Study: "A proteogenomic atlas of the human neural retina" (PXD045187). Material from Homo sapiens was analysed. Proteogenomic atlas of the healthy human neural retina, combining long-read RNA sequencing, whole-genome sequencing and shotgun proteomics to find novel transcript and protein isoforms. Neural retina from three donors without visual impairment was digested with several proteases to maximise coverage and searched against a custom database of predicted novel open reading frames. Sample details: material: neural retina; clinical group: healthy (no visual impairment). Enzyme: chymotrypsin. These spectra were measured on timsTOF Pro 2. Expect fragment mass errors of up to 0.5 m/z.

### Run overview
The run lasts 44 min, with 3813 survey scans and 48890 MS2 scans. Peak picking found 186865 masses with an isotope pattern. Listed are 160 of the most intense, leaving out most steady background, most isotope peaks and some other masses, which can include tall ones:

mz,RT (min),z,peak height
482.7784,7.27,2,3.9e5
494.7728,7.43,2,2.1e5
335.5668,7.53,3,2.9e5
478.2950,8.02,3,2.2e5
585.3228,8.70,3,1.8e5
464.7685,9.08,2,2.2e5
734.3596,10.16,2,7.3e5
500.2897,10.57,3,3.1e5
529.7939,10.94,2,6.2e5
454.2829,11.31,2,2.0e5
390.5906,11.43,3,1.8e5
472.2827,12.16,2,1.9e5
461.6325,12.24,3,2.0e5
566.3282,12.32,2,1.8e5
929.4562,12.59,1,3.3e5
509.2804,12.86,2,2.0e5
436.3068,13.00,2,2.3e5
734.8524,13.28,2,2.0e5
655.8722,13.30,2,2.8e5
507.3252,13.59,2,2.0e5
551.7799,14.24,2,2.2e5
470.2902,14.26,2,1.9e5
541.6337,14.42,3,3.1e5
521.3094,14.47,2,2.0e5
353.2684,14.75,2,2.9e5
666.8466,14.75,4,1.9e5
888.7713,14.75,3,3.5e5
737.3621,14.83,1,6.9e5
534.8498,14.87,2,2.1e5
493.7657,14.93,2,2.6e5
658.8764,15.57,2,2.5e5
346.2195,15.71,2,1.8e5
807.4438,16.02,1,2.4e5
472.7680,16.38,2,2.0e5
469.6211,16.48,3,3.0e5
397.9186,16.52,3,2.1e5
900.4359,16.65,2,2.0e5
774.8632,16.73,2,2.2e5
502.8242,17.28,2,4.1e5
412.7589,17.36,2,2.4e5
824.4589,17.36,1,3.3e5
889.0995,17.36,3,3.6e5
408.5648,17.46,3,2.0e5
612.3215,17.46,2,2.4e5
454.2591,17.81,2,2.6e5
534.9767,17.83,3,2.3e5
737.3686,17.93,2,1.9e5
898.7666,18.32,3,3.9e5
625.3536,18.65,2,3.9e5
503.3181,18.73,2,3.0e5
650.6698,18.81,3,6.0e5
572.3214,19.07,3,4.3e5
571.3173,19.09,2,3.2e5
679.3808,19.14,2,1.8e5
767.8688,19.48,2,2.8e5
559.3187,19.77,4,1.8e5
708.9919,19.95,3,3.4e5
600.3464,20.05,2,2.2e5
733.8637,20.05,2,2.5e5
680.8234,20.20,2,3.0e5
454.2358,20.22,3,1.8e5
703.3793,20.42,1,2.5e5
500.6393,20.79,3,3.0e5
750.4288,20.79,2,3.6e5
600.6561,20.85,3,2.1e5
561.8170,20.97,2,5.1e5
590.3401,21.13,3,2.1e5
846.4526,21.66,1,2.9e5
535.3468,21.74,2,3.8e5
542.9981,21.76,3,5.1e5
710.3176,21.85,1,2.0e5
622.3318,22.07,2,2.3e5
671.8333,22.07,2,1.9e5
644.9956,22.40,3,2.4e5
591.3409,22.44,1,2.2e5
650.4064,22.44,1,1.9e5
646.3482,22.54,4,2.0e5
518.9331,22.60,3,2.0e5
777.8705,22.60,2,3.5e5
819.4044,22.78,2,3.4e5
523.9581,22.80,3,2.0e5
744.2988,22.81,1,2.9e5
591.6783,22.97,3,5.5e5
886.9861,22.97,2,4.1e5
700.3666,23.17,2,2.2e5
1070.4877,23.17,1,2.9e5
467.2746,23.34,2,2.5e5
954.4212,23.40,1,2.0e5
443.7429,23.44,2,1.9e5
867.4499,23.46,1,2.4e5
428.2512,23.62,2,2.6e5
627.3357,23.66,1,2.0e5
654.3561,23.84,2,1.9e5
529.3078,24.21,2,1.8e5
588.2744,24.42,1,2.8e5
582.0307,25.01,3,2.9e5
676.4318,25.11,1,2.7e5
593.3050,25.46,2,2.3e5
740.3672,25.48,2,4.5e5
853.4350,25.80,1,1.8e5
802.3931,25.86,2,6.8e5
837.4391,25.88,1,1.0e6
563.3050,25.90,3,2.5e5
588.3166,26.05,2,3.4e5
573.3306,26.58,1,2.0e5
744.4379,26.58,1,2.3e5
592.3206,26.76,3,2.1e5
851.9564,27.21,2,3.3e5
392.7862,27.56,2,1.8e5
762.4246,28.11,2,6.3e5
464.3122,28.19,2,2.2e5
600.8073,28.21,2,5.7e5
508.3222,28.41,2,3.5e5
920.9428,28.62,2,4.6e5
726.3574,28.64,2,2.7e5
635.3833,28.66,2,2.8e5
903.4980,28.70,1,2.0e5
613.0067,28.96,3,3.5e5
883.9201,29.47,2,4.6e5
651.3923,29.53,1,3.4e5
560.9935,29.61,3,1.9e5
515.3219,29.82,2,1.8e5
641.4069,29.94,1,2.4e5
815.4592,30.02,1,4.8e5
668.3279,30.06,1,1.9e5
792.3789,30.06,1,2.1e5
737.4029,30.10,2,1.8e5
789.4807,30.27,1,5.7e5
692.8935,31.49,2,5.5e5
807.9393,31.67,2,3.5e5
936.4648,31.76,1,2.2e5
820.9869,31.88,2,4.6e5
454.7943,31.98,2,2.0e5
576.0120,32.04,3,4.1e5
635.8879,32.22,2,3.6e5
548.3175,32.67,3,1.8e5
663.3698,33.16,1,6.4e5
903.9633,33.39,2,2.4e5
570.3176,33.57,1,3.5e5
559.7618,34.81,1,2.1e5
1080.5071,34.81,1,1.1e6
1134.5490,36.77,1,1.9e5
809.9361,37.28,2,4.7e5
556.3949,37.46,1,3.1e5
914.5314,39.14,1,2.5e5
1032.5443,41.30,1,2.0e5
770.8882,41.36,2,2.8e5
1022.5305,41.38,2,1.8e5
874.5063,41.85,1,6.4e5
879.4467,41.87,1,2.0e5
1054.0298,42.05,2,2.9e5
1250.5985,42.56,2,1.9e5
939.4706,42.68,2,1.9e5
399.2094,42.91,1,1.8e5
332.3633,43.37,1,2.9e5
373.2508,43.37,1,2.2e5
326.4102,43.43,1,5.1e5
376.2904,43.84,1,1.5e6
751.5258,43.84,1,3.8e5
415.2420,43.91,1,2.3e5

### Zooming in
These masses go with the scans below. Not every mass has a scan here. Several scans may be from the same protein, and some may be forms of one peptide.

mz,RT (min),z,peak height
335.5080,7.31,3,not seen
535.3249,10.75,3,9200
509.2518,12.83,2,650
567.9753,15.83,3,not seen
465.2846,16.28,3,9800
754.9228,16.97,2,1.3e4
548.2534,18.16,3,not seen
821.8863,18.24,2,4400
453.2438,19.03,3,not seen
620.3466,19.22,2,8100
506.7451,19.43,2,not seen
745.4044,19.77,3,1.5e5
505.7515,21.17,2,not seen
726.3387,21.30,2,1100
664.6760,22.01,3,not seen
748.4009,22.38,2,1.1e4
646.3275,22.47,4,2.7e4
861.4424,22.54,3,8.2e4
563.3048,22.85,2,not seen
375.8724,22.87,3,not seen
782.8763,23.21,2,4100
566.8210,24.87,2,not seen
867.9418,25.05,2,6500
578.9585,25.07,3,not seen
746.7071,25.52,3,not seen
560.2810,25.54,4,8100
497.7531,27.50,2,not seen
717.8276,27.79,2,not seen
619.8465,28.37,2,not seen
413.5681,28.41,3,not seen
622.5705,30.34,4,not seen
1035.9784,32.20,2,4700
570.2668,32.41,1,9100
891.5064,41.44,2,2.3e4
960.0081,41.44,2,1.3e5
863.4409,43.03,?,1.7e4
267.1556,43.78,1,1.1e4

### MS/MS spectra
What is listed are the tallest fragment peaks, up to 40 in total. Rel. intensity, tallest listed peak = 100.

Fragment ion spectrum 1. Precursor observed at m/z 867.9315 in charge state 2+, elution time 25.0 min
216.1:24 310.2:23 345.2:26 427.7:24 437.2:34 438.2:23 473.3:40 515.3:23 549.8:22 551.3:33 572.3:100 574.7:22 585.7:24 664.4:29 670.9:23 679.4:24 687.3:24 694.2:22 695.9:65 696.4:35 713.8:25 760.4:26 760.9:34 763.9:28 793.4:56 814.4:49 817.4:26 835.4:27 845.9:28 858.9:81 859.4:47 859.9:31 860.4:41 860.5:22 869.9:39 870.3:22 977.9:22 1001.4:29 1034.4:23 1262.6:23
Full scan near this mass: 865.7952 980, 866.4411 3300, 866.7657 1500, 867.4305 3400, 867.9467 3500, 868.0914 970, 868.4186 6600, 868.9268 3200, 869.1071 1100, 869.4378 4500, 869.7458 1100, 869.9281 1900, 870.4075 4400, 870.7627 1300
Fragment matches: b2 (216.1), b3 (345.2), y3 (437.2), b4 (473.3), y4 (551.3), b5 (572.3), y5 (664.4), y11 2+ (695.9), y12 2+ (760.4), y6 (793.4), b7 (814.4), y13 2+ (817.4), precursor-H2O 2+ (858.9), y10 (1262.6)
First choice: TNEKVELQELNDRF, probability 0.99
Protein: Vimentin (VIM, P08670) (or a close relative)

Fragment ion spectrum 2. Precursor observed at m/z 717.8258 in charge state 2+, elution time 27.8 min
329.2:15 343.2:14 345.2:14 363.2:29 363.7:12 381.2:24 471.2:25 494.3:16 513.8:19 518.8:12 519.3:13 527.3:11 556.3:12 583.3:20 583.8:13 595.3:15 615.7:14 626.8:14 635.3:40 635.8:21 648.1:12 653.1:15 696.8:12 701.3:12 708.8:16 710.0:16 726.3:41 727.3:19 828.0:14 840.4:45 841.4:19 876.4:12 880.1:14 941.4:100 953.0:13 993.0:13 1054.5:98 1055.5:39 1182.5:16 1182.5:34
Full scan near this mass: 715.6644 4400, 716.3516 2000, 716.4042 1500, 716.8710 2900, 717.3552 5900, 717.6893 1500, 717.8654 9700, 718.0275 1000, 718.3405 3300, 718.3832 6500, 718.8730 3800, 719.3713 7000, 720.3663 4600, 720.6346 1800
Fragment matches: y3-H2O (363.2), b6 2+ (363.7), y3 (381.2), b8 2+ (471.2), y4 (494.3), y5 (595.3), b11 2+ (635.3), precursor-H2O 2+ (708.8), b6 (726.3), b6 13C (727.3), b7 (840.4), b7 13C (841.4), b8 (941.4), b9 (1054.5), b9 13C (1055.5), b10 (1182.5)
First choice: [Gln->pyro-Glu]-QREEAENTLQSF, probability 0.99
Protein: Vimentin (VIM, P08670)

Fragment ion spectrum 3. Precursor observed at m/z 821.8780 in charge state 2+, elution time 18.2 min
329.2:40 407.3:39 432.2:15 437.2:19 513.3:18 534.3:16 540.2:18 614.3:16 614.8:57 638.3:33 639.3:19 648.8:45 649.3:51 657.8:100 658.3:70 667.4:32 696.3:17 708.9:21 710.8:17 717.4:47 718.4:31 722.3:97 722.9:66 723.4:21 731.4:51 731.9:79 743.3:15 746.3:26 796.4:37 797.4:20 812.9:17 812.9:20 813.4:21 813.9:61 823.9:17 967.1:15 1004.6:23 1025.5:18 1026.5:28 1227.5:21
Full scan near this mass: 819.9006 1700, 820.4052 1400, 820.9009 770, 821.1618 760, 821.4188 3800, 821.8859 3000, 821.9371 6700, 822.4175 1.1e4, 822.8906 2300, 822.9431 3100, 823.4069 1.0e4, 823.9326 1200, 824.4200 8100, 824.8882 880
Fragment matches: y2 (329.2), b3 (407.3), b8 2+ or y4-H2O (513.3), b10 2+ (614.3), b5-H2O (649.3), b11 2+ (657.8), b5 (667.4), b12 2+ (731.4), y6 (746.3), b6 (796.4), b6 13C (797.4), precursor-H2O 2+ (812.9), b8 (1025.5), b10 (1227.5)
First choice: IRHPYETQSDSFY, probability 0.99
Protein: Protein unc-119 homolog A (UNC119, Q13432)

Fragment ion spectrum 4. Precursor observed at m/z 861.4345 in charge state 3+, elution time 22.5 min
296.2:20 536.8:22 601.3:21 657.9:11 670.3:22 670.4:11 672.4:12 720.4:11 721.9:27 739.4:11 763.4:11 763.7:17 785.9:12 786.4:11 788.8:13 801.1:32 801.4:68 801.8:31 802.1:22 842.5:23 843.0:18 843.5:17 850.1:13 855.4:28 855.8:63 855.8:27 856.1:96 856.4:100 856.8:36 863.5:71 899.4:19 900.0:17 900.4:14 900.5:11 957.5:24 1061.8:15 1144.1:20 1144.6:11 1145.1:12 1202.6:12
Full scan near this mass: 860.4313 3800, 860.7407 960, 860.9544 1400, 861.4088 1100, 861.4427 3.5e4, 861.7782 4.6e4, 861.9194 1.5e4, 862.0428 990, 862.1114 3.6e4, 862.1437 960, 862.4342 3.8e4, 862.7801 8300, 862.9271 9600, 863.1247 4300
Fragment matches: y2 (296.2), b5 (601.3), y5 (670.3), b19 3+ (763.4), b13 2+ (785.9), b20 3+ (801.4), b14 2+ (842.5), precursor-H2O 3+ (855.8), y7 (899.4), b16 2+ (957.5), b19 2+ (1144.1)
First choice: KNTRTNEKVELQELNDRFANY, probability 0.90
Protein: Vimentin (VIM, P08670)

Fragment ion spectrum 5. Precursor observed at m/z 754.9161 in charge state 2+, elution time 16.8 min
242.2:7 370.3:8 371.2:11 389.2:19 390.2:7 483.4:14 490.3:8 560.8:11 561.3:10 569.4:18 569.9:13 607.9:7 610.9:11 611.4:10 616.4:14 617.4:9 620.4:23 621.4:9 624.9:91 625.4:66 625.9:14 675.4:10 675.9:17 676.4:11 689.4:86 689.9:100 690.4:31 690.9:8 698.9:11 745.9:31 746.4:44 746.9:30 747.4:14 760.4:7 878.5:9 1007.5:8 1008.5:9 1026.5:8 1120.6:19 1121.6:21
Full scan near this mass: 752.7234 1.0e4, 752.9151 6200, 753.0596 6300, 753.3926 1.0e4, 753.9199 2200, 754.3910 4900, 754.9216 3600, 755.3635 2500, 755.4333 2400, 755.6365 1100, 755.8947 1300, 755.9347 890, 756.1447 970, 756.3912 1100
Fragment matches: b2 (242.2), b3 (370.3), y3-H2O (371.2), y3 (389.2), b4 (483.4), b9 2+ (560.8), b5 (620.4), b5 13C (621.4), b10 2+ (624.9), b11 2+ or y11-H2O 2+ (689.4), precursor-H2O 2+ (745.9), y6 (760.4), b7 (878.5), b8 (1007.5), y8-H2O (1008.5), y8 (1026.5), b9 (1120.6), y9-H2O (1121.6)
First choice: LKKLHEEEIQEL, probability 0.99
Protein: Vimentin (VIM, P08670)

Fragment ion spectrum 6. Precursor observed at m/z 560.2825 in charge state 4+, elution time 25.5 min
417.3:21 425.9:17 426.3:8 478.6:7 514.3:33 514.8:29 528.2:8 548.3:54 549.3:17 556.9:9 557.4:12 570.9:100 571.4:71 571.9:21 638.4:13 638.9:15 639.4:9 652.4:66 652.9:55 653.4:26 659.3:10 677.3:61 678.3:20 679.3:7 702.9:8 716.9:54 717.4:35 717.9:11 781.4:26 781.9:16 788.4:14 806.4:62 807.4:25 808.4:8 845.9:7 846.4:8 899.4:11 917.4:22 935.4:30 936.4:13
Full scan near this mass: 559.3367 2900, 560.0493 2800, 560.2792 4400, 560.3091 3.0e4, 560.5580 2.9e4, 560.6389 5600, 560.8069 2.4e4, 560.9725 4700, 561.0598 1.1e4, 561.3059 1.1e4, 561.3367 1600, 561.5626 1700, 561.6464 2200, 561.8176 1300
Fragment matches: y3 (417.3), b10 2+ (514.3), y4 (548.3), y4 13C (549.3), b11 2+ (570.9), b12 2+ (652.4), y5-H2O (659.3), y5 (677.3), y5 13C (678.3), b13 2+ (716.9), b14 2+ (781.4), y6-H2O (788.4), y6 (806.4), y6 13C (807.4), b15 2+ (845.9), y7-H2O (917.4), y7 (935.4), y7 13C (936.4)
First choice: KGQGKSRLGDLYEEEMREL, probability 0.90
Protein: Vimentin (VIM, P08670)

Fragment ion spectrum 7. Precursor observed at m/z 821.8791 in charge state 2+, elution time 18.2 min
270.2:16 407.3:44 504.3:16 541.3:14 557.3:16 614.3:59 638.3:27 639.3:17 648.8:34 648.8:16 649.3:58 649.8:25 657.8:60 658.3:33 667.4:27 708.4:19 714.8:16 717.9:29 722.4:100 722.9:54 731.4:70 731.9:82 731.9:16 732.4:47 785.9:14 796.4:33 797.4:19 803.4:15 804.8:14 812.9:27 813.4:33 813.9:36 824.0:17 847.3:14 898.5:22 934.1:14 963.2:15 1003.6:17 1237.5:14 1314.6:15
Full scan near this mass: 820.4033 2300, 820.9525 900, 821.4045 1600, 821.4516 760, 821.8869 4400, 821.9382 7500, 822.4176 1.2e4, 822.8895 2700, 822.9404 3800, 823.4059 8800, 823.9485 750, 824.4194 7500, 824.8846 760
Same precursor as scan 3 and at about the same time. The peaks in common include that scan's b3, b5, b6, b10 2+, b11 2+ and b12 2+.
Fragment matches: b2 (270.2), b3 (407.3), b4 (504.3), b10 2+ (614.3), b5-H2O (649.3), b11 2+ (657.8), b5 (667.4), b12 2+ (731.4), b6 (796.4), b6 13C (797.4), precursor-H2O 2+ (812.9), y7 (847.3), b11 (1314.6)
First choice: IRHPYETQSDSFY, probability 0.99
Protein: Protein unc-119 homolog A (UNC119, Q13432)

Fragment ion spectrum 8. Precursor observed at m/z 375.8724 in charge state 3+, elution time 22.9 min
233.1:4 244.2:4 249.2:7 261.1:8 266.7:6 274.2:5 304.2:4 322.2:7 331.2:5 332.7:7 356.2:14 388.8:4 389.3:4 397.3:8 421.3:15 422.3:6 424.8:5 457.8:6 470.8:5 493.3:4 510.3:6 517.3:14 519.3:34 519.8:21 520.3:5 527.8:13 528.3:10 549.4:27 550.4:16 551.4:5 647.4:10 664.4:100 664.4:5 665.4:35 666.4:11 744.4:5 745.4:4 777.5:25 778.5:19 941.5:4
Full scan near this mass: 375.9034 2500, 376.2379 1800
Fragment matches: y2-H2O (304.2), y2 (322.2), b3-H2O (331.2), y5 2+ (332.7), y6 2+ (389.3), y3 (421.3), y7 2+ (470.8), y8 2+ (527.8), y4 (549.4), y5-NH3 (647.4), y5 (664.4), y6 (777.5)
First choice: ANYIDKVRF, probability 0.99
Protein: Vimentin (VIM, P08670)

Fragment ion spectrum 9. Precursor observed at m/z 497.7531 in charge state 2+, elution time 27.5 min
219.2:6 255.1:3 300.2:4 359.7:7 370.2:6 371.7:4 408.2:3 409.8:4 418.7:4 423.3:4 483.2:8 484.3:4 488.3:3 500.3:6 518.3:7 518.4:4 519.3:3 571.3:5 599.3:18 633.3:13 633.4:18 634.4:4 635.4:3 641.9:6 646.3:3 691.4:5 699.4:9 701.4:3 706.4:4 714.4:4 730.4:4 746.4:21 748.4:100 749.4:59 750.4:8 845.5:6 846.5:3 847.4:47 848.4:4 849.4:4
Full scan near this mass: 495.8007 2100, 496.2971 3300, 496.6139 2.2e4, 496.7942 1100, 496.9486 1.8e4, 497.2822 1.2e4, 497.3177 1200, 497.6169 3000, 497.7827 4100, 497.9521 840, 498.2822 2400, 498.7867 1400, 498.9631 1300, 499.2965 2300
Fragment matches: a2 (219.2), y4-H2O (500.3), y4 (518.3), y5 or b5 (633.3), y6-H2O (730.4), b6 (746.4), y6 (748.4), y6 13C (749.4), b7 (845.5), b7 13C (846.5), y7 (847.4), y7 13C (848.4)
First choice: FVDDRLVM, probability 0.99
Protein: Protein unc-119 homolog A (UNC119, Q13432)

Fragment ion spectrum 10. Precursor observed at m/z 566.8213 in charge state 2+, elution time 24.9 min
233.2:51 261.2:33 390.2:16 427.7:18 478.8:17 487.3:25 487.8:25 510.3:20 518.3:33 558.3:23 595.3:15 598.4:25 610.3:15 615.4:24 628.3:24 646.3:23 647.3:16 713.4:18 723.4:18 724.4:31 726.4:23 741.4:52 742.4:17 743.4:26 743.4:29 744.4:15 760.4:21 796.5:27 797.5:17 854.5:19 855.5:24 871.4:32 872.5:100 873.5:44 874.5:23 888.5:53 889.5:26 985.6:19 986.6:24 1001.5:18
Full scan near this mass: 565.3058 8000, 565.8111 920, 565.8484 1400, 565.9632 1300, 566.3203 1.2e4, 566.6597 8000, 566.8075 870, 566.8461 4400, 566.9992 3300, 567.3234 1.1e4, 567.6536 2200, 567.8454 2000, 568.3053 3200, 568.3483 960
Fragment matches: a2 (233.2), b2 (261.2), b3 (390.2), y4 (487.3), b4 (518.3), y5-NH3 (598.4), y5 (615.4), b5-H2O (628.3), b5 (646.3), y6-NH3 (726.4), y6 (743.4), y6 13C (744.4), b6 (760.4), y7-H2O (854.5), y7-NH3 (855.5), b7-NH3 (871.4), y7 (872.5), y7 13C (873.5), b7 (888.5), b7 13C (889.5), y8 (985.6), b8 (1001.5)
First choice: FLEQQNKIL, probability 0.90; alternatively FLEQQNKLL, probability 0.10
The I/L forms fit the peaks equally well.
Protein: Vimentin (VIM, P08670) (or a close relative)

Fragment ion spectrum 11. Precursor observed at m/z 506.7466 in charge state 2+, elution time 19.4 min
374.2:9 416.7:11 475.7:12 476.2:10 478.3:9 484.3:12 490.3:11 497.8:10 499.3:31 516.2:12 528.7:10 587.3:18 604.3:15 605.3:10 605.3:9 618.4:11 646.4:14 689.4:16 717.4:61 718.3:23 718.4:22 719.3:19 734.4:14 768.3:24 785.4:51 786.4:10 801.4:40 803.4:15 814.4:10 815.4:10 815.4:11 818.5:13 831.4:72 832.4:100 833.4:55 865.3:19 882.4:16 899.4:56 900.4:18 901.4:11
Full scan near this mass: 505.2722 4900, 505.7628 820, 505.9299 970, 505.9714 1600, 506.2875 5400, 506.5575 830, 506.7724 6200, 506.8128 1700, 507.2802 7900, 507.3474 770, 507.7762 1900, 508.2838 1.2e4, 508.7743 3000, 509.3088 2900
Fragment matches: precursor-H2O 2+ (497.8), b4 (499.3), a5 (618.4), b5 (646.4), a6 (689.4), b6 (717.4), b6 13C (718.3), y6-NH3 (768.3), y6 (785.4), y6 13C (786.4), b7-NH3 (814.4), b7 (831.4), y7-NH3 (882.4), y7 (899.4), y7 13C (900.4)
First choice: LNDRFANY, probability 0.99
Protein: Vimentin (VIM, P08670) (or a close relative)

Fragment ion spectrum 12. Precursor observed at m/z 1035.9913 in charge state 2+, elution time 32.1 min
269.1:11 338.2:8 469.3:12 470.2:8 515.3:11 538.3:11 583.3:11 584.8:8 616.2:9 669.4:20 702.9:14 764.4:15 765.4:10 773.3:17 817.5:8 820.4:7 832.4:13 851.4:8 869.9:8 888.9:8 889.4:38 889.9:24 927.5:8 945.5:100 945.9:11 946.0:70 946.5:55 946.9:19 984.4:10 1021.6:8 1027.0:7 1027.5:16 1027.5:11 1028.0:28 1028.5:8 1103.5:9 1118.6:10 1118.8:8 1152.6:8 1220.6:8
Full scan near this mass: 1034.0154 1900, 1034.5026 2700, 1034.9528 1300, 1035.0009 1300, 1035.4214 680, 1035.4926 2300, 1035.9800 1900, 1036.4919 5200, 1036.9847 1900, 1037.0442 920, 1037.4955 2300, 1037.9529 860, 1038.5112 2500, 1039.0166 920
Fragment matches: y4 (538.3), b6 (669.4), b12 2+ (702.9), y6 (764.4), y7 (851.4), b15 2+ (888.9), b16 2+ (945.5), precursor-H2O 2+ (1027.0), b10 (1220.6)
First choice: LQRITGDYLC[Carbamidomethyl]SPEENIY, probability 0.85

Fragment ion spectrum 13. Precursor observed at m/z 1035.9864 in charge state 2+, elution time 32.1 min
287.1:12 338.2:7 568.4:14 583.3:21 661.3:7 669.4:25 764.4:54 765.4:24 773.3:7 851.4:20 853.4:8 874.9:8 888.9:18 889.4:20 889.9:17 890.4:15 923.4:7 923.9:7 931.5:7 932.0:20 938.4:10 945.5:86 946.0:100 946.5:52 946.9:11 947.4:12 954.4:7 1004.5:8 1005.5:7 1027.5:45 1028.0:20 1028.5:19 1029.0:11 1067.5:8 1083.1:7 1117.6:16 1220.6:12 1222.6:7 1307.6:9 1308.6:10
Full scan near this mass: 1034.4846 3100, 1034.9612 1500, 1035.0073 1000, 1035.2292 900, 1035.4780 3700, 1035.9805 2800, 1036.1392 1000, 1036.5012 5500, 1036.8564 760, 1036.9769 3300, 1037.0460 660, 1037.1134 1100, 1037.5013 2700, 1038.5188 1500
Fragment matches: b5 (568.4), b6 (669.4), y6 (764.4), y6 13C (765.4), y7 (851.4), b16 2+ (888.9), b17 2+ (945.5), y8 (954.4), b9 (1004.5), precursor-H2O 2+ (1027.5), precursor-NH3 2+ (1028.0), y9 (1067.5), b10 (1117.6), b11 (1220.6), b12 (1307.6)
First choice: GLQRITGDYLCSPEENIY, probability 0.90
Protein: Protein unc-119 homolog A (UNC119, Q13432)

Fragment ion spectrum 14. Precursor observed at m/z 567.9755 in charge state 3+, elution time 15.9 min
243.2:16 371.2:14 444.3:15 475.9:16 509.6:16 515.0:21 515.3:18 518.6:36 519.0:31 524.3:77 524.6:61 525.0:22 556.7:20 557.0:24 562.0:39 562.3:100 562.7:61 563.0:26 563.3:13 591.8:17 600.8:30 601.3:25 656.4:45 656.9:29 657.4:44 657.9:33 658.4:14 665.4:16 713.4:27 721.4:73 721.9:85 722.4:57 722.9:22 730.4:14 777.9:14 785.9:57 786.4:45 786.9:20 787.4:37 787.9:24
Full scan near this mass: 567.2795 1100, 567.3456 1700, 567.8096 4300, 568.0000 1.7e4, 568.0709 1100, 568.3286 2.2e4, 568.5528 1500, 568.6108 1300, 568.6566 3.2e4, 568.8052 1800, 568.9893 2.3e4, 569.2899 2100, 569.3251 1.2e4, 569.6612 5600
Fragment matches: b2 (243.2), y3-H2O (371.2), b13 3+ (524.6), precursor-H2O 3+ (562.3), b10-H2O 2+ (591.8), b10 2+ (600.8), b5 (601.3), y6-NH3 (713.4), b12 2+ (721.4), y6 or y12 2+ (730.4), b13 2+ (785.9)
First choice: KNTRTNEKVELQEL, probability 0.99
Protein: Vimentin (VIM, P08670)

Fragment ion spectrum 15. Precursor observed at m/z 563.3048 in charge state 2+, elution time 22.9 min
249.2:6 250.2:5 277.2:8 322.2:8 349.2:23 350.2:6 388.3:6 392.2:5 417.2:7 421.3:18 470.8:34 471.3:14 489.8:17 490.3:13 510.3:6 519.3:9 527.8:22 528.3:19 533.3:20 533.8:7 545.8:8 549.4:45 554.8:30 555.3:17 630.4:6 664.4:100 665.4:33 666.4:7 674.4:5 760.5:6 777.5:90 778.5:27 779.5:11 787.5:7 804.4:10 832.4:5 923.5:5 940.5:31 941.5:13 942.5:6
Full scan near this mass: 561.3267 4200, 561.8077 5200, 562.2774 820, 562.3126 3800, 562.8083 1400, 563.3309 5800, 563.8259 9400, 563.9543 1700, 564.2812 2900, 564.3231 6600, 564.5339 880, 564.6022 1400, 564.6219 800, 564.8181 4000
Same neutral mass as scan 8, at another charge and at about the same time. Shared peaks include scan 8's y2, y3, y4, y5, y6, y7 2+ and y8 2+.
Fragment matches: y2 (322.2), b3 (349.2), b3 13C (350.2), y3 (421.3), y7 2+ (470.8), y8 2+ (527.8), y4 (549.4), y5 (664.4), y5 13C (665.4), y6-NH3 (760.5), y6 (777.5), y6 13C (778.5), b7-NH3 (787.5), b7 (804.4), y7-NH3 (923.5), y7 (940.5), y7 13C (941.5)
First choice: ANYIDKVRF, probability 0.99
Protein: Vimentin (VIM, P08670)

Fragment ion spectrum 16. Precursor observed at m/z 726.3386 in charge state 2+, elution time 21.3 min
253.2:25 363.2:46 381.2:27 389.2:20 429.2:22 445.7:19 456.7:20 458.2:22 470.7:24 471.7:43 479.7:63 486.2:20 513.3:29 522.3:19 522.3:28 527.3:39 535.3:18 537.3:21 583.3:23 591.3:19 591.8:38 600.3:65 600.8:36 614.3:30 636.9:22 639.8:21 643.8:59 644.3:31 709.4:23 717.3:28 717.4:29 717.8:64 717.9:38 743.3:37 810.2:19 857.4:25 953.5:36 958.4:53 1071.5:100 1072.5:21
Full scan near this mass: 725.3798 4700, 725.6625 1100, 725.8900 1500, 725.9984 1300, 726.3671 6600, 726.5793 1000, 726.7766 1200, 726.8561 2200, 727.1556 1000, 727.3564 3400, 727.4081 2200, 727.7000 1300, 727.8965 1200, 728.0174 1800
Relative to scan 2, this peptide measures about 17.03 Da heavier. The peaks in common include scan 2's y3. Shifted by that mass, divided by the ion's charge: scan 2's b6 to 743.3, b7 to 857.4, b8 to 958.4, b8 2+ to 479.7, b9 to 1071.5.
Fragment matches: y2 (253.2), y3-H2O or b6-H2O 2+ (363.2), y3 (381.2), b7 2+ (429.2), b8 2+ (479.7), b10 2+ (600.3), b5 (614.3), b11 2+ (643.8), y6 (709.4), precursor-H2O 2+ (717.4), b6 (743.3), b7 (857.4), b8 (958.4), b9 (1071.5), b9 13C (1072.5)
First choice: QREEAENTLQSF, probability 0.99
Protein: Vimentin (VIM, P08670)

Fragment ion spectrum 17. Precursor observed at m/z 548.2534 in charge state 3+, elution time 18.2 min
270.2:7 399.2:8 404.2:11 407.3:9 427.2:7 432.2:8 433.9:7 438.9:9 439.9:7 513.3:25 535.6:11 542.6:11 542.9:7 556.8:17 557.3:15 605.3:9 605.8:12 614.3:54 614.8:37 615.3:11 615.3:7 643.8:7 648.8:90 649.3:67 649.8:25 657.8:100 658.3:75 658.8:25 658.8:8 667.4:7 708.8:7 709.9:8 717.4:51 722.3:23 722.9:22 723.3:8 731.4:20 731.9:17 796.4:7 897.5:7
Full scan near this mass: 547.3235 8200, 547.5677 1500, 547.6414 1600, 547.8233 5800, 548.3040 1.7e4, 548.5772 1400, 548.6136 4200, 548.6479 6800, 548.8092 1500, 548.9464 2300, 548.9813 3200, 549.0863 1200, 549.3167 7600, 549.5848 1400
The same neutral mass as scan 3, in a different charge state and at about the same time. Shared peaks include that scan's b3, b5, b6, b10 2+, b11 2+ and b12 2+.
Fragment matches: b2 (270.2), b3 (407.3), b11 3+ (438.9), b8 2+ or y4-H2O (513.3), precursor-H2O 3+ (542.6), b9 2+ (556.8), b10-H2O 2+ (605.3), b10 2+ (614.3), b11-H2O 2+ (648.8), b11 2+ (657.8), b5 (667.4), b12-H2O 2+ (722.3), b12 2+ (731.4), b6 (796.4), b7 (897.5)
First choice: IRHPYETQSDSFY, probability 0.99
Protein: Protein unc-119 homolog A (UNC119, Q13432)

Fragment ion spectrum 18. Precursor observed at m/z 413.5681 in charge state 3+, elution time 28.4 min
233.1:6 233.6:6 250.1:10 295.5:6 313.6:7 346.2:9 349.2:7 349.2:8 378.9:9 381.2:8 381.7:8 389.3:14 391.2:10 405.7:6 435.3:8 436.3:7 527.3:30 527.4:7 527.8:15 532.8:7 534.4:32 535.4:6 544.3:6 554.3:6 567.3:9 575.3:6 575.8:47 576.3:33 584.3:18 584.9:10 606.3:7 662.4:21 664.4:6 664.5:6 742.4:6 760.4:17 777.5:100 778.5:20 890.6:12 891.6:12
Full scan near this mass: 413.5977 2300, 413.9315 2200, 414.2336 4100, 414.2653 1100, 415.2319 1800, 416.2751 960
Compared with scan 8, the neutral mass is about 113.09 Da heavier. Shifted by that mass, divided by the ion's charge: that scan's y2 to 435.3 (y3 here), y3 to 534.4 (y4 here), y4 to 662.4 (y5 here), y5 to 777.5 (y6 here), y5 2+ to 389.3 (y6 2+ here).
Fragment matches: b3 (349.2), y6 2+ (389.3), y3 (435.3), y8 2+ (527.3), y4 (534.4), y4 13C (535.4), b9 2+ (554.3), y9-H2O 2+ (575.3), y9 2+ (584.3), y5 (662.4), y6-NH3 (760.4), y6 (777.5), y6 13C (778.5), y7 (890.6)
First choice: ANYIDKVRFL, probability 0.99
Protein: Vimentin (VIM, P08670)

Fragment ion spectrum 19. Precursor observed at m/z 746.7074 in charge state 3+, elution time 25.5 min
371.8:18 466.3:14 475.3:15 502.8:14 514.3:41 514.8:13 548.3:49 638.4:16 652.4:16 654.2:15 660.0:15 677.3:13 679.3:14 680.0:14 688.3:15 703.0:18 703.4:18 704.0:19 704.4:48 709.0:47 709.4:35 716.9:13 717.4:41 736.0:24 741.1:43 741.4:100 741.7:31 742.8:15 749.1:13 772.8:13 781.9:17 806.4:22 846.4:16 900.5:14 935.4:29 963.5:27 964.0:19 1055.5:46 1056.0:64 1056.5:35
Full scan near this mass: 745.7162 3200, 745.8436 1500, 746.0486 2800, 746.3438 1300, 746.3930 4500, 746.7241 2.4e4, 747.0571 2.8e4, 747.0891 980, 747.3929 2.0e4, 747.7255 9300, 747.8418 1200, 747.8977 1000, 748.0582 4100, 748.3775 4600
The same neutral mass as scan 6, at another charge and at about the same time. Recurring here: scan 6's b10 2+, b12 2+, b13 2+, y4, y5, y6 and y7.
Fragment matches: b7 2+ (371.8), b10 2+ (514.3), y4 (548.3), b12 2+ (652.4), y5 (677.3), b18 3+ (703.4), y18 3+ (704.4), b13 2+ (716.9), precursor-H2O 3+ (741.1), y12 2+ (749.1), y6 (806.4), y7 (935.4), y18 2+ (1056.0)
First choice: KGQGKSRLGDLYEEEMREL, probability 0.90
Protein: Vimentin (VIM, P08670)

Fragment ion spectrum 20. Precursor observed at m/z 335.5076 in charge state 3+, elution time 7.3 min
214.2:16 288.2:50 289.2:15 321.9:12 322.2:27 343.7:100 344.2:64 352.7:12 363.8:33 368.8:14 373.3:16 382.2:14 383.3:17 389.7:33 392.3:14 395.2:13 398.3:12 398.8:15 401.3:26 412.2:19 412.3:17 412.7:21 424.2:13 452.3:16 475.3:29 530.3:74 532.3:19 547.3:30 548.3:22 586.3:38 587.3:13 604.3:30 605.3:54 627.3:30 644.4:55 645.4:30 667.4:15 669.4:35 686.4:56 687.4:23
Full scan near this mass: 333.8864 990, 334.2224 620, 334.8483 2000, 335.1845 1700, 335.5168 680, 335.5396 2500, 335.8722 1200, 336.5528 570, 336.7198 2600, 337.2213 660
Fragment matches: b2 (288.2), b5 2+ (343.7), a3 (373.3), b3-H2O (383.3), b3 (401.3), b6 2+ (412.2), y3 (475.3), b4 (530.3), y4 (604.3), b5 (686.4), b5 13C (687.4)
First choice: RMIERHY, probability 0.99
Protein: Protein unc-119 homolog A (UNC119, Q13432) (or a close relative)

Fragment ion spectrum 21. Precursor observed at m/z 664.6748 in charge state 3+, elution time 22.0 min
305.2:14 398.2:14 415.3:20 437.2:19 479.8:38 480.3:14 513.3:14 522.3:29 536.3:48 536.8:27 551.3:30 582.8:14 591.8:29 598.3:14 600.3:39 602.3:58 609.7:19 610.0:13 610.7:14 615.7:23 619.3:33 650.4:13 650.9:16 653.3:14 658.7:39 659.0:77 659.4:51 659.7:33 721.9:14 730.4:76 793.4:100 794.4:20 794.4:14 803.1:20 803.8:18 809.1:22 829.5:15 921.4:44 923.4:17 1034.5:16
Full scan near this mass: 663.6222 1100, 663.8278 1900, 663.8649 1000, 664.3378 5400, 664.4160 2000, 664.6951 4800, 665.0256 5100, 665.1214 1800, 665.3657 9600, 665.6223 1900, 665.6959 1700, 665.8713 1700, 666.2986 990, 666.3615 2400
Compared with scan 1, the neutral mass is about 257.15 Da heavier. The peaks in common include that scan's y3, y4 and y6. Moved by the same mass: scan 1's b3 to 602.3 (b5 here), b4 to 730.4 (b6 here), b5 to 829.5 (b7 here), y5 to 921.4 (y7 here).
Fragment matches: y2-NH3 (305.2), b7 2+ (415.3), y3 (437.2), b8 2+ (479.8), b9 2+ (536.3), y4 (551.3), b10 2+ (600.3), b5 (602.3), b15 3+ (609.7), precursor-H2O 3+ (659.0), b6 (730.4), y6 (793.4), y6 13C (794.4), b7 (829.5), y7 (921.4), y8 (1034.5)
First choice: TRTNEKVELQELNDRF, probability 0.99
Protein: Vimentin (VIM, P08670) (or a close relative)

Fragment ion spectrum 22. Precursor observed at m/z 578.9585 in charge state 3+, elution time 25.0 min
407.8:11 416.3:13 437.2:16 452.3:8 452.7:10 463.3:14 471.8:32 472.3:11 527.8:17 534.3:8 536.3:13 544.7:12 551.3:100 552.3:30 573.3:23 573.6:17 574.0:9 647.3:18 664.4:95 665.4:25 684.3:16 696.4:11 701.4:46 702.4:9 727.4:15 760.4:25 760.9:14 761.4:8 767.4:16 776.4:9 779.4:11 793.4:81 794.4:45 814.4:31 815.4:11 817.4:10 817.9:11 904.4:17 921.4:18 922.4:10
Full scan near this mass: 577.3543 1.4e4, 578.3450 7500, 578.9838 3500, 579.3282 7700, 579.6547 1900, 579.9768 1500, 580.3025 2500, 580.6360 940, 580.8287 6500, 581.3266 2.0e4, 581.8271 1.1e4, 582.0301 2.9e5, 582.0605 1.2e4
The same neutral mass as scan 1, at another charge and at about the same time. Recurring here: scan 1's b7, y3, y4, y5, y6, y12 2+ and y13 2+.
Fragment matches: b7 2+ (407.8), y3 (437.2), b8 2+ (471.8), y4-NH3 (534.3), b9 2+ (536.3), y4 (551.3), y4 13C (552.3), y5-NH3 (647.3), y5 (664.4), y5 13C (665.4), b6-NH3 (684.3), b6 (701.4), b6 13C (702.4), y12 2+ (760.4), y6-NH3 or b13-H2O 2+ (776.4), y6 (793.4), y6 13C (794.4), b7 (814.4), b7 13C (815.4), y13 2+ (817.4), y7-NH3 (904.4), y7 (921.4), y7 13C (922.4)
First choice: TNEKVELQELNDRF, probability 0.99
Protein: Vimentin (VIM, P08670) (or a close relative)

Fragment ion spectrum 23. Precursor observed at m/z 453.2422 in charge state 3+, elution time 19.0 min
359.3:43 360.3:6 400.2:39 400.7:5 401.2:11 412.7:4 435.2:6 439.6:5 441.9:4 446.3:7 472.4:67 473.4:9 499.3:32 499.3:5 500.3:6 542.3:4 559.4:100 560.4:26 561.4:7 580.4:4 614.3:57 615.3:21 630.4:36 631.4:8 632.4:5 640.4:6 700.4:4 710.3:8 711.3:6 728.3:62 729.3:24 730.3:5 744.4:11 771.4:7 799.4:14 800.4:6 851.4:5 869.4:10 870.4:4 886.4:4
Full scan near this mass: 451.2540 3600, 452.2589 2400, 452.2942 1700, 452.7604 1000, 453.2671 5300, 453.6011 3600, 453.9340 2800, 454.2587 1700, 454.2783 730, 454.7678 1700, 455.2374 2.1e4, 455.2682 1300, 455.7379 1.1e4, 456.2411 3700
Fragment matches: y3 (359.3), y3 13C (360.3), b3 or b7 2+ (400.2), y4 (472.4), y4 13C (473.4), b4 (499.3), y5-NH3 (542.3), y5 (559.4), y5 13C (560.4), b5 (614.3), b5 13C (615.3), y6 (630.4), y6 13C (631.4), b6-H2O (710.3), b6 (728.3), b6 13C (729.3), y7 (744.4), b7 (799.4), b7 13C (800.4), b8-NH3 (869.4), b8-NH3 13C (870.4), b8 (886.4)
First choice: RQDVDNASLARL, probability 0.99
Protein: Vimentin (VIM, P08670)

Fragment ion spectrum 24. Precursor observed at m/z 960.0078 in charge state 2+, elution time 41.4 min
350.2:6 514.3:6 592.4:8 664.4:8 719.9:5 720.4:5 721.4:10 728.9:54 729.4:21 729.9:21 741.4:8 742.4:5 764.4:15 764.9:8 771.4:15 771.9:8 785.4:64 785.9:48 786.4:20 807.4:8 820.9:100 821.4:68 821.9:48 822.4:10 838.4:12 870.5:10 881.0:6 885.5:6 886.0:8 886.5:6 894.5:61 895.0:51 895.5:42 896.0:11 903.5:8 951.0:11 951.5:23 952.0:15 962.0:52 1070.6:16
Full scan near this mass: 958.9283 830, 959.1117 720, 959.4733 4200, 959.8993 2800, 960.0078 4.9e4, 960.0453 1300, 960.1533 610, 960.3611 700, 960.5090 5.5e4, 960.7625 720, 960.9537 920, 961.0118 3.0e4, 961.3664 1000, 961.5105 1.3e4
Fragment matches: y3 (350.2), b4 (514.3), y5 (592.4), b11 2+ (664.4), y6 (721.4), b12 2+ (728.9), b6 (741.4), b13 2+ (785.4), b14 2+ (820.9), b7 (870.5), b15 2+ (894.5), precursor-H2O 2+ (951.0), b9 (1070.6)
First choice: DLERKVESLQEEIAFL, probability 0.99
Protein: Vimentin (VIM, P08670)

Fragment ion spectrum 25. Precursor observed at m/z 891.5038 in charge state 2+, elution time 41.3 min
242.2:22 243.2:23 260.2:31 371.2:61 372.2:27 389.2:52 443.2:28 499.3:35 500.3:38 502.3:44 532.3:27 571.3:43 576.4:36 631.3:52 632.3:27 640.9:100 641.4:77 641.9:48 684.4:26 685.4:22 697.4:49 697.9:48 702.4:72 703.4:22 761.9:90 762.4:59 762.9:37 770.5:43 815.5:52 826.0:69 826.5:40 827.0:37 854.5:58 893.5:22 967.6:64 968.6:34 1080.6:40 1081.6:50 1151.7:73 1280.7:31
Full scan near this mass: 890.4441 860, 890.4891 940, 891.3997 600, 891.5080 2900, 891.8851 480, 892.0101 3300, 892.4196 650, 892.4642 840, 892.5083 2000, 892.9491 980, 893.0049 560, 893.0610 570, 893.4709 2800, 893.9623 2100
Fragment matches: y2-H2O (242.2), b2 (243.2), y2 (260.2), b3 (371.2), y3 (389.2), b4 (499.3), y4 (502.3), b10 2+ or y10-H2O 2+ (576.4), y5 (631.3), y5 13C (632.3), b11 2+ (640.9), y6-H2O (684.4), b12 2+ or y12-H2O 2+ (697.4), y6 (702.4), y6 13C (703.4), y13 2+ (770.5), y7 (815.5), b14 2+ or y14-H2O 2+ (826.0), b7 (854.5), b8 (967.6), b8 13C (968.6), b9 (1080.6), b10 (1151.7), b11 (1280.7)
First choice: LEQQNKILLAELEQL, probability 0.99
Protein: Vimentin (VIM, P08670)

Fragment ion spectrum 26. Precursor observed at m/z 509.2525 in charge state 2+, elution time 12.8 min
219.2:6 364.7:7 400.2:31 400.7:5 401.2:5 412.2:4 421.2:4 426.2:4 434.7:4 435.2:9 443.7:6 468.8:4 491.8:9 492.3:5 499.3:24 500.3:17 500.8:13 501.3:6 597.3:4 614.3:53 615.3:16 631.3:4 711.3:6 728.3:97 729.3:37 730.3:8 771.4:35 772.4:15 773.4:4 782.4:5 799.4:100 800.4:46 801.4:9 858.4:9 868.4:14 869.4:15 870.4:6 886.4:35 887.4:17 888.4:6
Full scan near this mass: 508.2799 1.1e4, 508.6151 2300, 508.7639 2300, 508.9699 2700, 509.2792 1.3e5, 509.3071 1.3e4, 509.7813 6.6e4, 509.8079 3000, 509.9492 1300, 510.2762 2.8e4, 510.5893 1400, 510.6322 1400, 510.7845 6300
Compared with scan 23, this peptide measures about 340.21 Da lighter. Shared peaks include scan 23's b4, b5, b6, b7 and b8. Moved by the same mass: that scan's y5 to 219.2 (y2 here).
Fragment matches: y2 (219.2), b6 2+ (364.7), b3 (400.2), b8 2+ (443.7), b4 (499.3), b5-NH3 (597.3), b5 (614.3), b5 13C (615.3), b6-NH3 (711.3), b6 (728.3), b6 13C (729.3), b7-NH3 (782.4), b7 (799.4), b7 13C (800.4), a8 (858.4), b8-H2O (868.4), b8-NH3 (869.4), b8-NH3 13C (870.4), b8 (886.4), b8 13C (887.4)
First choice: RQDVDNASL, probability 0.99
Protein: Vimentin (VIM, P08670)

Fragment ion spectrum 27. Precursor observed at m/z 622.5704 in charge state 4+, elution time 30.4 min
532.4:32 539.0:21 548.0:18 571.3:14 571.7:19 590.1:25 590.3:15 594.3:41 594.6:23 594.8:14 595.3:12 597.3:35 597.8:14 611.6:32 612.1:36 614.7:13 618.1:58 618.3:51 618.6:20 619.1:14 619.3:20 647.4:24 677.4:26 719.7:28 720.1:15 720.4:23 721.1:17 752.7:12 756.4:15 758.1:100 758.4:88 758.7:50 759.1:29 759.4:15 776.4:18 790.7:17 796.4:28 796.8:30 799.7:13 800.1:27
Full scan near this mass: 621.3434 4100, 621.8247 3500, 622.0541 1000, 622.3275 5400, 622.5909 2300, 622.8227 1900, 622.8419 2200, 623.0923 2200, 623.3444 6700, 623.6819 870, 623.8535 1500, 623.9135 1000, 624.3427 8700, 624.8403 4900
Fragment matches: y4 (532.4), precursor-H2O 4+ (618.1), y5 (647.4), y19 3+ or y6-H2O (758.4), y6 (776.4)
First choice: TNDKARVEVERDNLAEDIMRL, probability 0.95
Protein: Vimentin (VIM, P08670)

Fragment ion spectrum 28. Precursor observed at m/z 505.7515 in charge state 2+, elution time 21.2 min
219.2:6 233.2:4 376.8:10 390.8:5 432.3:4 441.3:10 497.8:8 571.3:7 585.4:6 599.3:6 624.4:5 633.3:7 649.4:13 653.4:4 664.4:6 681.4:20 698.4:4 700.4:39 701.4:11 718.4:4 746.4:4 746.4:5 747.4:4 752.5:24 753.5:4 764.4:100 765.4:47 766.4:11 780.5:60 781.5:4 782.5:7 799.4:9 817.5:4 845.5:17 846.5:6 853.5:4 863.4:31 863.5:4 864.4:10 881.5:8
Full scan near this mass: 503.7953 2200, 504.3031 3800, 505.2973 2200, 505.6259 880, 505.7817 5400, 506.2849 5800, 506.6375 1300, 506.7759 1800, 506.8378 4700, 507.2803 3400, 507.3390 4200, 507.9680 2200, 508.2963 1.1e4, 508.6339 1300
Against scan 9, this peptide measures about 16.00 Da heavier. The peaks in common include that scan's b7. Moved by the same mass: that scan's y6 to 764.4, y7 to 863.4.
Fragment matches: a2 (219.2), y7 2+ (432.3), b5 (633.3), y5 (649.4), a6 (718.4), y6 (764.4), y6 13C (765.4), a7 (817.5), b7 (845.5), y7 (863.4)
First choice: FVDDRLVM[Oxidation], probability 0.99
Protein: Protein unc-119 homolog A (UNC119, Q13432)

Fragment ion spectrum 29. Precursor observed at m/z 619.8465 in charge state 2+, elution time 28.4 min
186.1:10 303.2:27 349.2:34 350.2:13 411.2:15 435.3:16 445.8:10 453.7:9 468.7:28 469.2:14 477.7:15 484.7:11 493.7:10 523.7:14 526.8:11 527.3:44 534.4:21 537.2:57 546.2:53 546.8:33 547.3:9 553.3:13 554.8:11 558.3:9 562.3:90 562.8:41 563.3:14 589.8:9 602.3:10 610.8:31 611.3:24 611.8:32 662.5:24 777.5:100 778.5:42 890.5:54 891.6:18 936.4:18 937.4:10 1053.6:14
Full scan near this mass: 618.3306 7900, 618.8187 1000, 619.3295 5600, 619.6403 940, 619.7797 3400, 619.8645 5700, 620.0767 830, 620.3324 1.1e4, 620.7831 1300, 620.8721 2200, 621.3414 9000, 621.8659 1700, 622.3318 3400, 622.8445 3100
The same neutral mass as scan 18, at another charge and at about the same time. Shared peaks include scan 18's b3, y3, y4, y5, y6, y7 and y8 2+.
Fragment matches: b2 (186.1), b3 (349.2), y3 (435.3), y7 2+ (445.8), y8 2+ (527.3), y4 (534.4), precursor-H2O 2+ (610.8), precursor-NH3 2+ (611.8), y5 (662.5), y6 (777.5), y6 13C (778.5), y7 (890.5), y7 13C (891.6), y8 (1053.6)
First choice: ANYIDKVRFL, probability 0.99
Protein: Vimentin (VIM, P08670)

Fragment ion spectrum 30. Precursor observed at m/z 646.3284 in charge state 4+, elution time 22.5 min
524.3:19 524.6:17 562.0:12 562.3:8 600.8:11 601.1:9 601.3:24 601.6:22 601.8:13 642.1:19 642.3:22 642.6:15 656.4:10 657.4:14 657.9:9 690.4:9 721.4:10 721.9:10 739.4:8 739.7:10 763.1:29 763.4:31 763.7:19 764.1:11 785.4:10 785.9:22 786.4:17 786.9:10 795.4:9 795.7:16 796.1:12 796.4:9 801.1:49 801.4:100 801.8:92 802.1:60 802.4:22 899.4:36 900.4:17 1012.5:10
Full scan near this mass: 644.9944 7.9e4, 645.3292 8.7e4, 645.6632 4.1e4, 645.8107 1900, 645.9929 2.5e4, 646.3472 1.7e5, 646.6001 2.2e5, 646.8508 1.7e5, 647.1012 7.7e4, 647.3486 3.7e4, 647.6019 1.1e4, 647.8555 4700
The same neutral mass as scan 4, at another charge and at about the same time. Shared peaks include scan 4's b13 2+, b19 3+, b20 3+ and y7.
Fragment matches: b10 2+ (600.8), precursor-H2O 4+ (642.1), b11 2+ (657.4), b12 2+ (721.4), b19 3+ (763.4), y6 (785.4), b13 2+ (785.9), b20 3+ (801.4), y7 (899.4), y7 13C (900.4), y8 (1012.5)
First choice: KNTRTNEKVELQELNDRFANY, probability 0.99
Protein: Vimentin (VIM, P08670)

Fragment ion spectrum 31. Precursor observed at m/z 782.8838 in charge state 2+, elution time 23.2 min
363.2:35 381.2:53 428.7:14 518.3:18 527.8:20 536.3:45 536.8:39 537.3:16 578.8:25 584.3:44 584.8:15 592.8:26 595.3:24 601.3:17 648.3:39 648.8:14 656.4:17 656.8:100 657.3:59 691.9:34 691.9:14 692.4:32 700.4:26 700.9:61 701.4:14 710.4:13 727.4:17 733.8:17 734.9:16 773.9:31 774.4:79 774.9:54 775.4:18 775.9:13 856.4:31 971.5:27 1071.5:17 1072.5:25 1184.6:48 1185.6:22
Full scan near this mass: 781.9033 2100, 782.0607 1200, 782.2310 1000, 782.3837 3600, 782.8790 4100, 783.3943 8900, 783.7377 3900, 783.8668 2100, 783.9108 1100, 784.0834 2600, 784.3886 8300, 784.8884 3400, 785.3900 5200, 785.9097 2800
Compared with scan 16, the neutral mass is about 113.09 Da heavier. The peaks in common include that scan's y3. Moved by the same mass, divided by the ion's charge: that scan's b5 to 727.4 (b6 here), b6 to 856.4 (b7 here), b8 to 1071.5 (b9 here), b8 2+ to 536.3 (b9 2+ here), b9 to 1184.6 (b10 here).
Fragment matches: y3-H2O (363.2), y3 (381.2), b7 2+ (428.7), b9 2+ (536.3), b10 2+ (592.8), y5 (595.3), b5 (656.4), b11 2+ (656.8), b12 2+ (700.4), b6-NH3 (710.4), b6 (727.4), precursor-H2O 2+ (773.9), b7 (856.4), b9 (1071.5), b10 (1184.6), b10 13C (1185.6)
First choice: LQREEAENTLQSF, probability 0.99
Protein: Vimentin (VIM, P08670)

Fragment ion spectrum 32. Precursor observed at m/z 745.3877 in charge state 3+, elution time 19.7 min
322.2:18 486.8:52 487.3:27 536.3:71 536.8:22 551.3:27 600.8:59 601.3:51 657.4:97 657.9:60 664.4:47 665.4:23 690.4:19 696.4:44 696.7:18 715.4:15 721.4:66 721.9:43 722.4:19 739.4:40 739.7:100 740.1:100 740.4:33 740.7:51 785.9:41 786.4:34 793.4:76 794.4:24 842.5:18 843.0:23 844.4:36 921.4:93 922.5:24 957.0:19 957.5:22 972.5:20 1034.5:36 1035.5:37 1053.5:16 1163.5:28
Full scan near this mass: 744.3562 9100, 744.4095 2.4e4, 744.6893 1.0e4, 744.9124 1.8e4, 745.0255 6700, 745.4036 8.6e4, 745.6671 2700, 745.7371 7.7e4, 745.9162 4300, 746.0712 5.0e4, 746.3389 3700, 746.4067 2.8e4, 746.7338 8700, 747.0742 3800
Relative to scan 21, the neutral mass is about 242.14 Da heavier. The peaks in common include scan 21's y4, y6, y7 and y8. Moved by the same mass, divided by the ion's charge: that scan's b5 to 844.4 (b7 here), b6 to 972.5 (b8 here), b7 2+ to 536.3 (b9 2+ here), b8 2+ to 600.8 (b10 2+ here), b9 2+ to 657.4 (b11 2+ here).
Fragment matches: y2 (322.2), b8 2+ (486.8), b9 2+ (536.3), y4 (551.3), b10 2+ (600.8), b5 (601.3), b11 2+ (657.4), y5 (664.4), y5 13C (665.4), b17 3+ (690.4), b6 (715.4), b12 2+ (721.4), precursor-H2O 3+ (739.7), b13 2+ (785.9), y6 (793.4), y6 13C (794.4), b14 2+ (842.5), b7 (844.4), y7 (921.4), y7 13C (922.5), b16 2+ (957.0), b8 (972.5), y8 (1034.5), b17 2+ (1035.5), y17 2+ (1053.5), y9 (1163.5)
First choice: KNTRTNEKVELQELNDRF, probability 0.99
Protein: Vimentin (VIM, P08670)

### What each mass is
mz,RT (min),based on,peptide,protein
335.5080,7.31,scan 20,RMIERHY,UNC119 (or a close relative)
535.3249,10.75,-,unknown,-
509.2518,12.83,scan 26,RQDVDNASL,VIM
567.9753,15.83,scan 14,KNTRTNEKVELQEL,VIM
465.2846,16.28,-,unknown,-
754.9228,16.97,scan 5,LKKLHEEEIQEL,VIM
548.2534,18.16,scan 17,IRHPYETQSDSFY,UNC119
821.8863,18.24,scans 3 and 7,IRHPYETQSDSFY,UNC119
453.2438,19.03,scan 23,RQDVDNASLARL,VIM
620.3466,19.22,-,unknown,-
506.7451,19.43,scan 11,LNDRFANY,VIM (or a close relative)
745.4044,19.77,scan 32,KNTRTNEKVELQELNDRF,VIM
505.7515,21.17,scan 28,FVDDRLVM[Oxidation],UNC119
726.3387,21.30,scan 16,QREEAENTLQSF,VIM
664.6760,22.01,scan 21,TRTNEKVELQELNDRF,VIM (or a close relative)
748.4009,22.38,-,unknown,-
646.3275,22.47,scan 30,KNTRTNEKVELQELNDRFANY,VIM
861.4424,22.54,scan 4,KNTRTNEKVELQELNDRFANY,VIM
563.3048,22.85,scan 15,ANYIDKVRF,VIM
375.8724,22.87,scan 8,ANYIDKVRF,VIM
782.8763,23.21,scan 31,LQREEAENTLQSF,VIM
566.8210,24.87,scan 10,FLEQQNKIL,VIM (or a close relative)
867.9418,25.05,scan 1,TNEKVELQELNDRF,VIM (or a close relative)
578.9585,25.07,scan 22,TNEKVELQELNDRF,VIM (or a close relative)
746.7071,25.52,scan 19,KGQGKSRLGDLYEEEMREL,VIM
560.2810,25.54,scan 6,KGQGKSRLGDLYEEEMREL,VIM
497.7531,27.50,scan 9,FVDDRLVM,UNC119
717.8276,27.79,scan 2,[Gln->pyro-Glu]-QREEAENTLQSF,VIM
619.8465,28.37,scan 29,ANYIDKVRFL,VIM
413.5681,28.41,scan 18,ANYIDKVRFL,VIM
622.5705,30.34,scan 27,TNDKARVEVERDNLAEDIMRL,VIM
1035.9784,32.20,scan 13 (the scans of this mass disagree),GLQRITGDYLCSPEENIY,UNC119
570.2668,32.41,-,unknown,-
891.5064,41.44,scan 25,LEQQNKILLAELEQL,VIM
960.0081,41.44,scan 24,DLERKVESLQEEIAFL,VIM
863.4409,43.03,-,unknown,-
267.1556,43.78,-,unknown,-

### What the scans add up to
- Scans 1, 2, 4, 5, 6, 8, 10, 11, 14, 15, 16, 18, 19, 21, 22, 23, 24, 25, 26, 27, 29, 30, 31 and 32: 18 peptides of Vimentin (VIM, P08670). These scans cover residues 97-157, 165-185 and 194-245 of its 466 residues. 4 of the peptides could also come from a close relative.
- Scans 3, 7, 9, 13, 17, 20 and 28: 4 peptides of Protein unc-119 homolog A (UNC119, Q13432). These scans cover residues 67-84, 160-166 and 208-228 of its 240 residues. 1 of the peptides could also come from a close relative.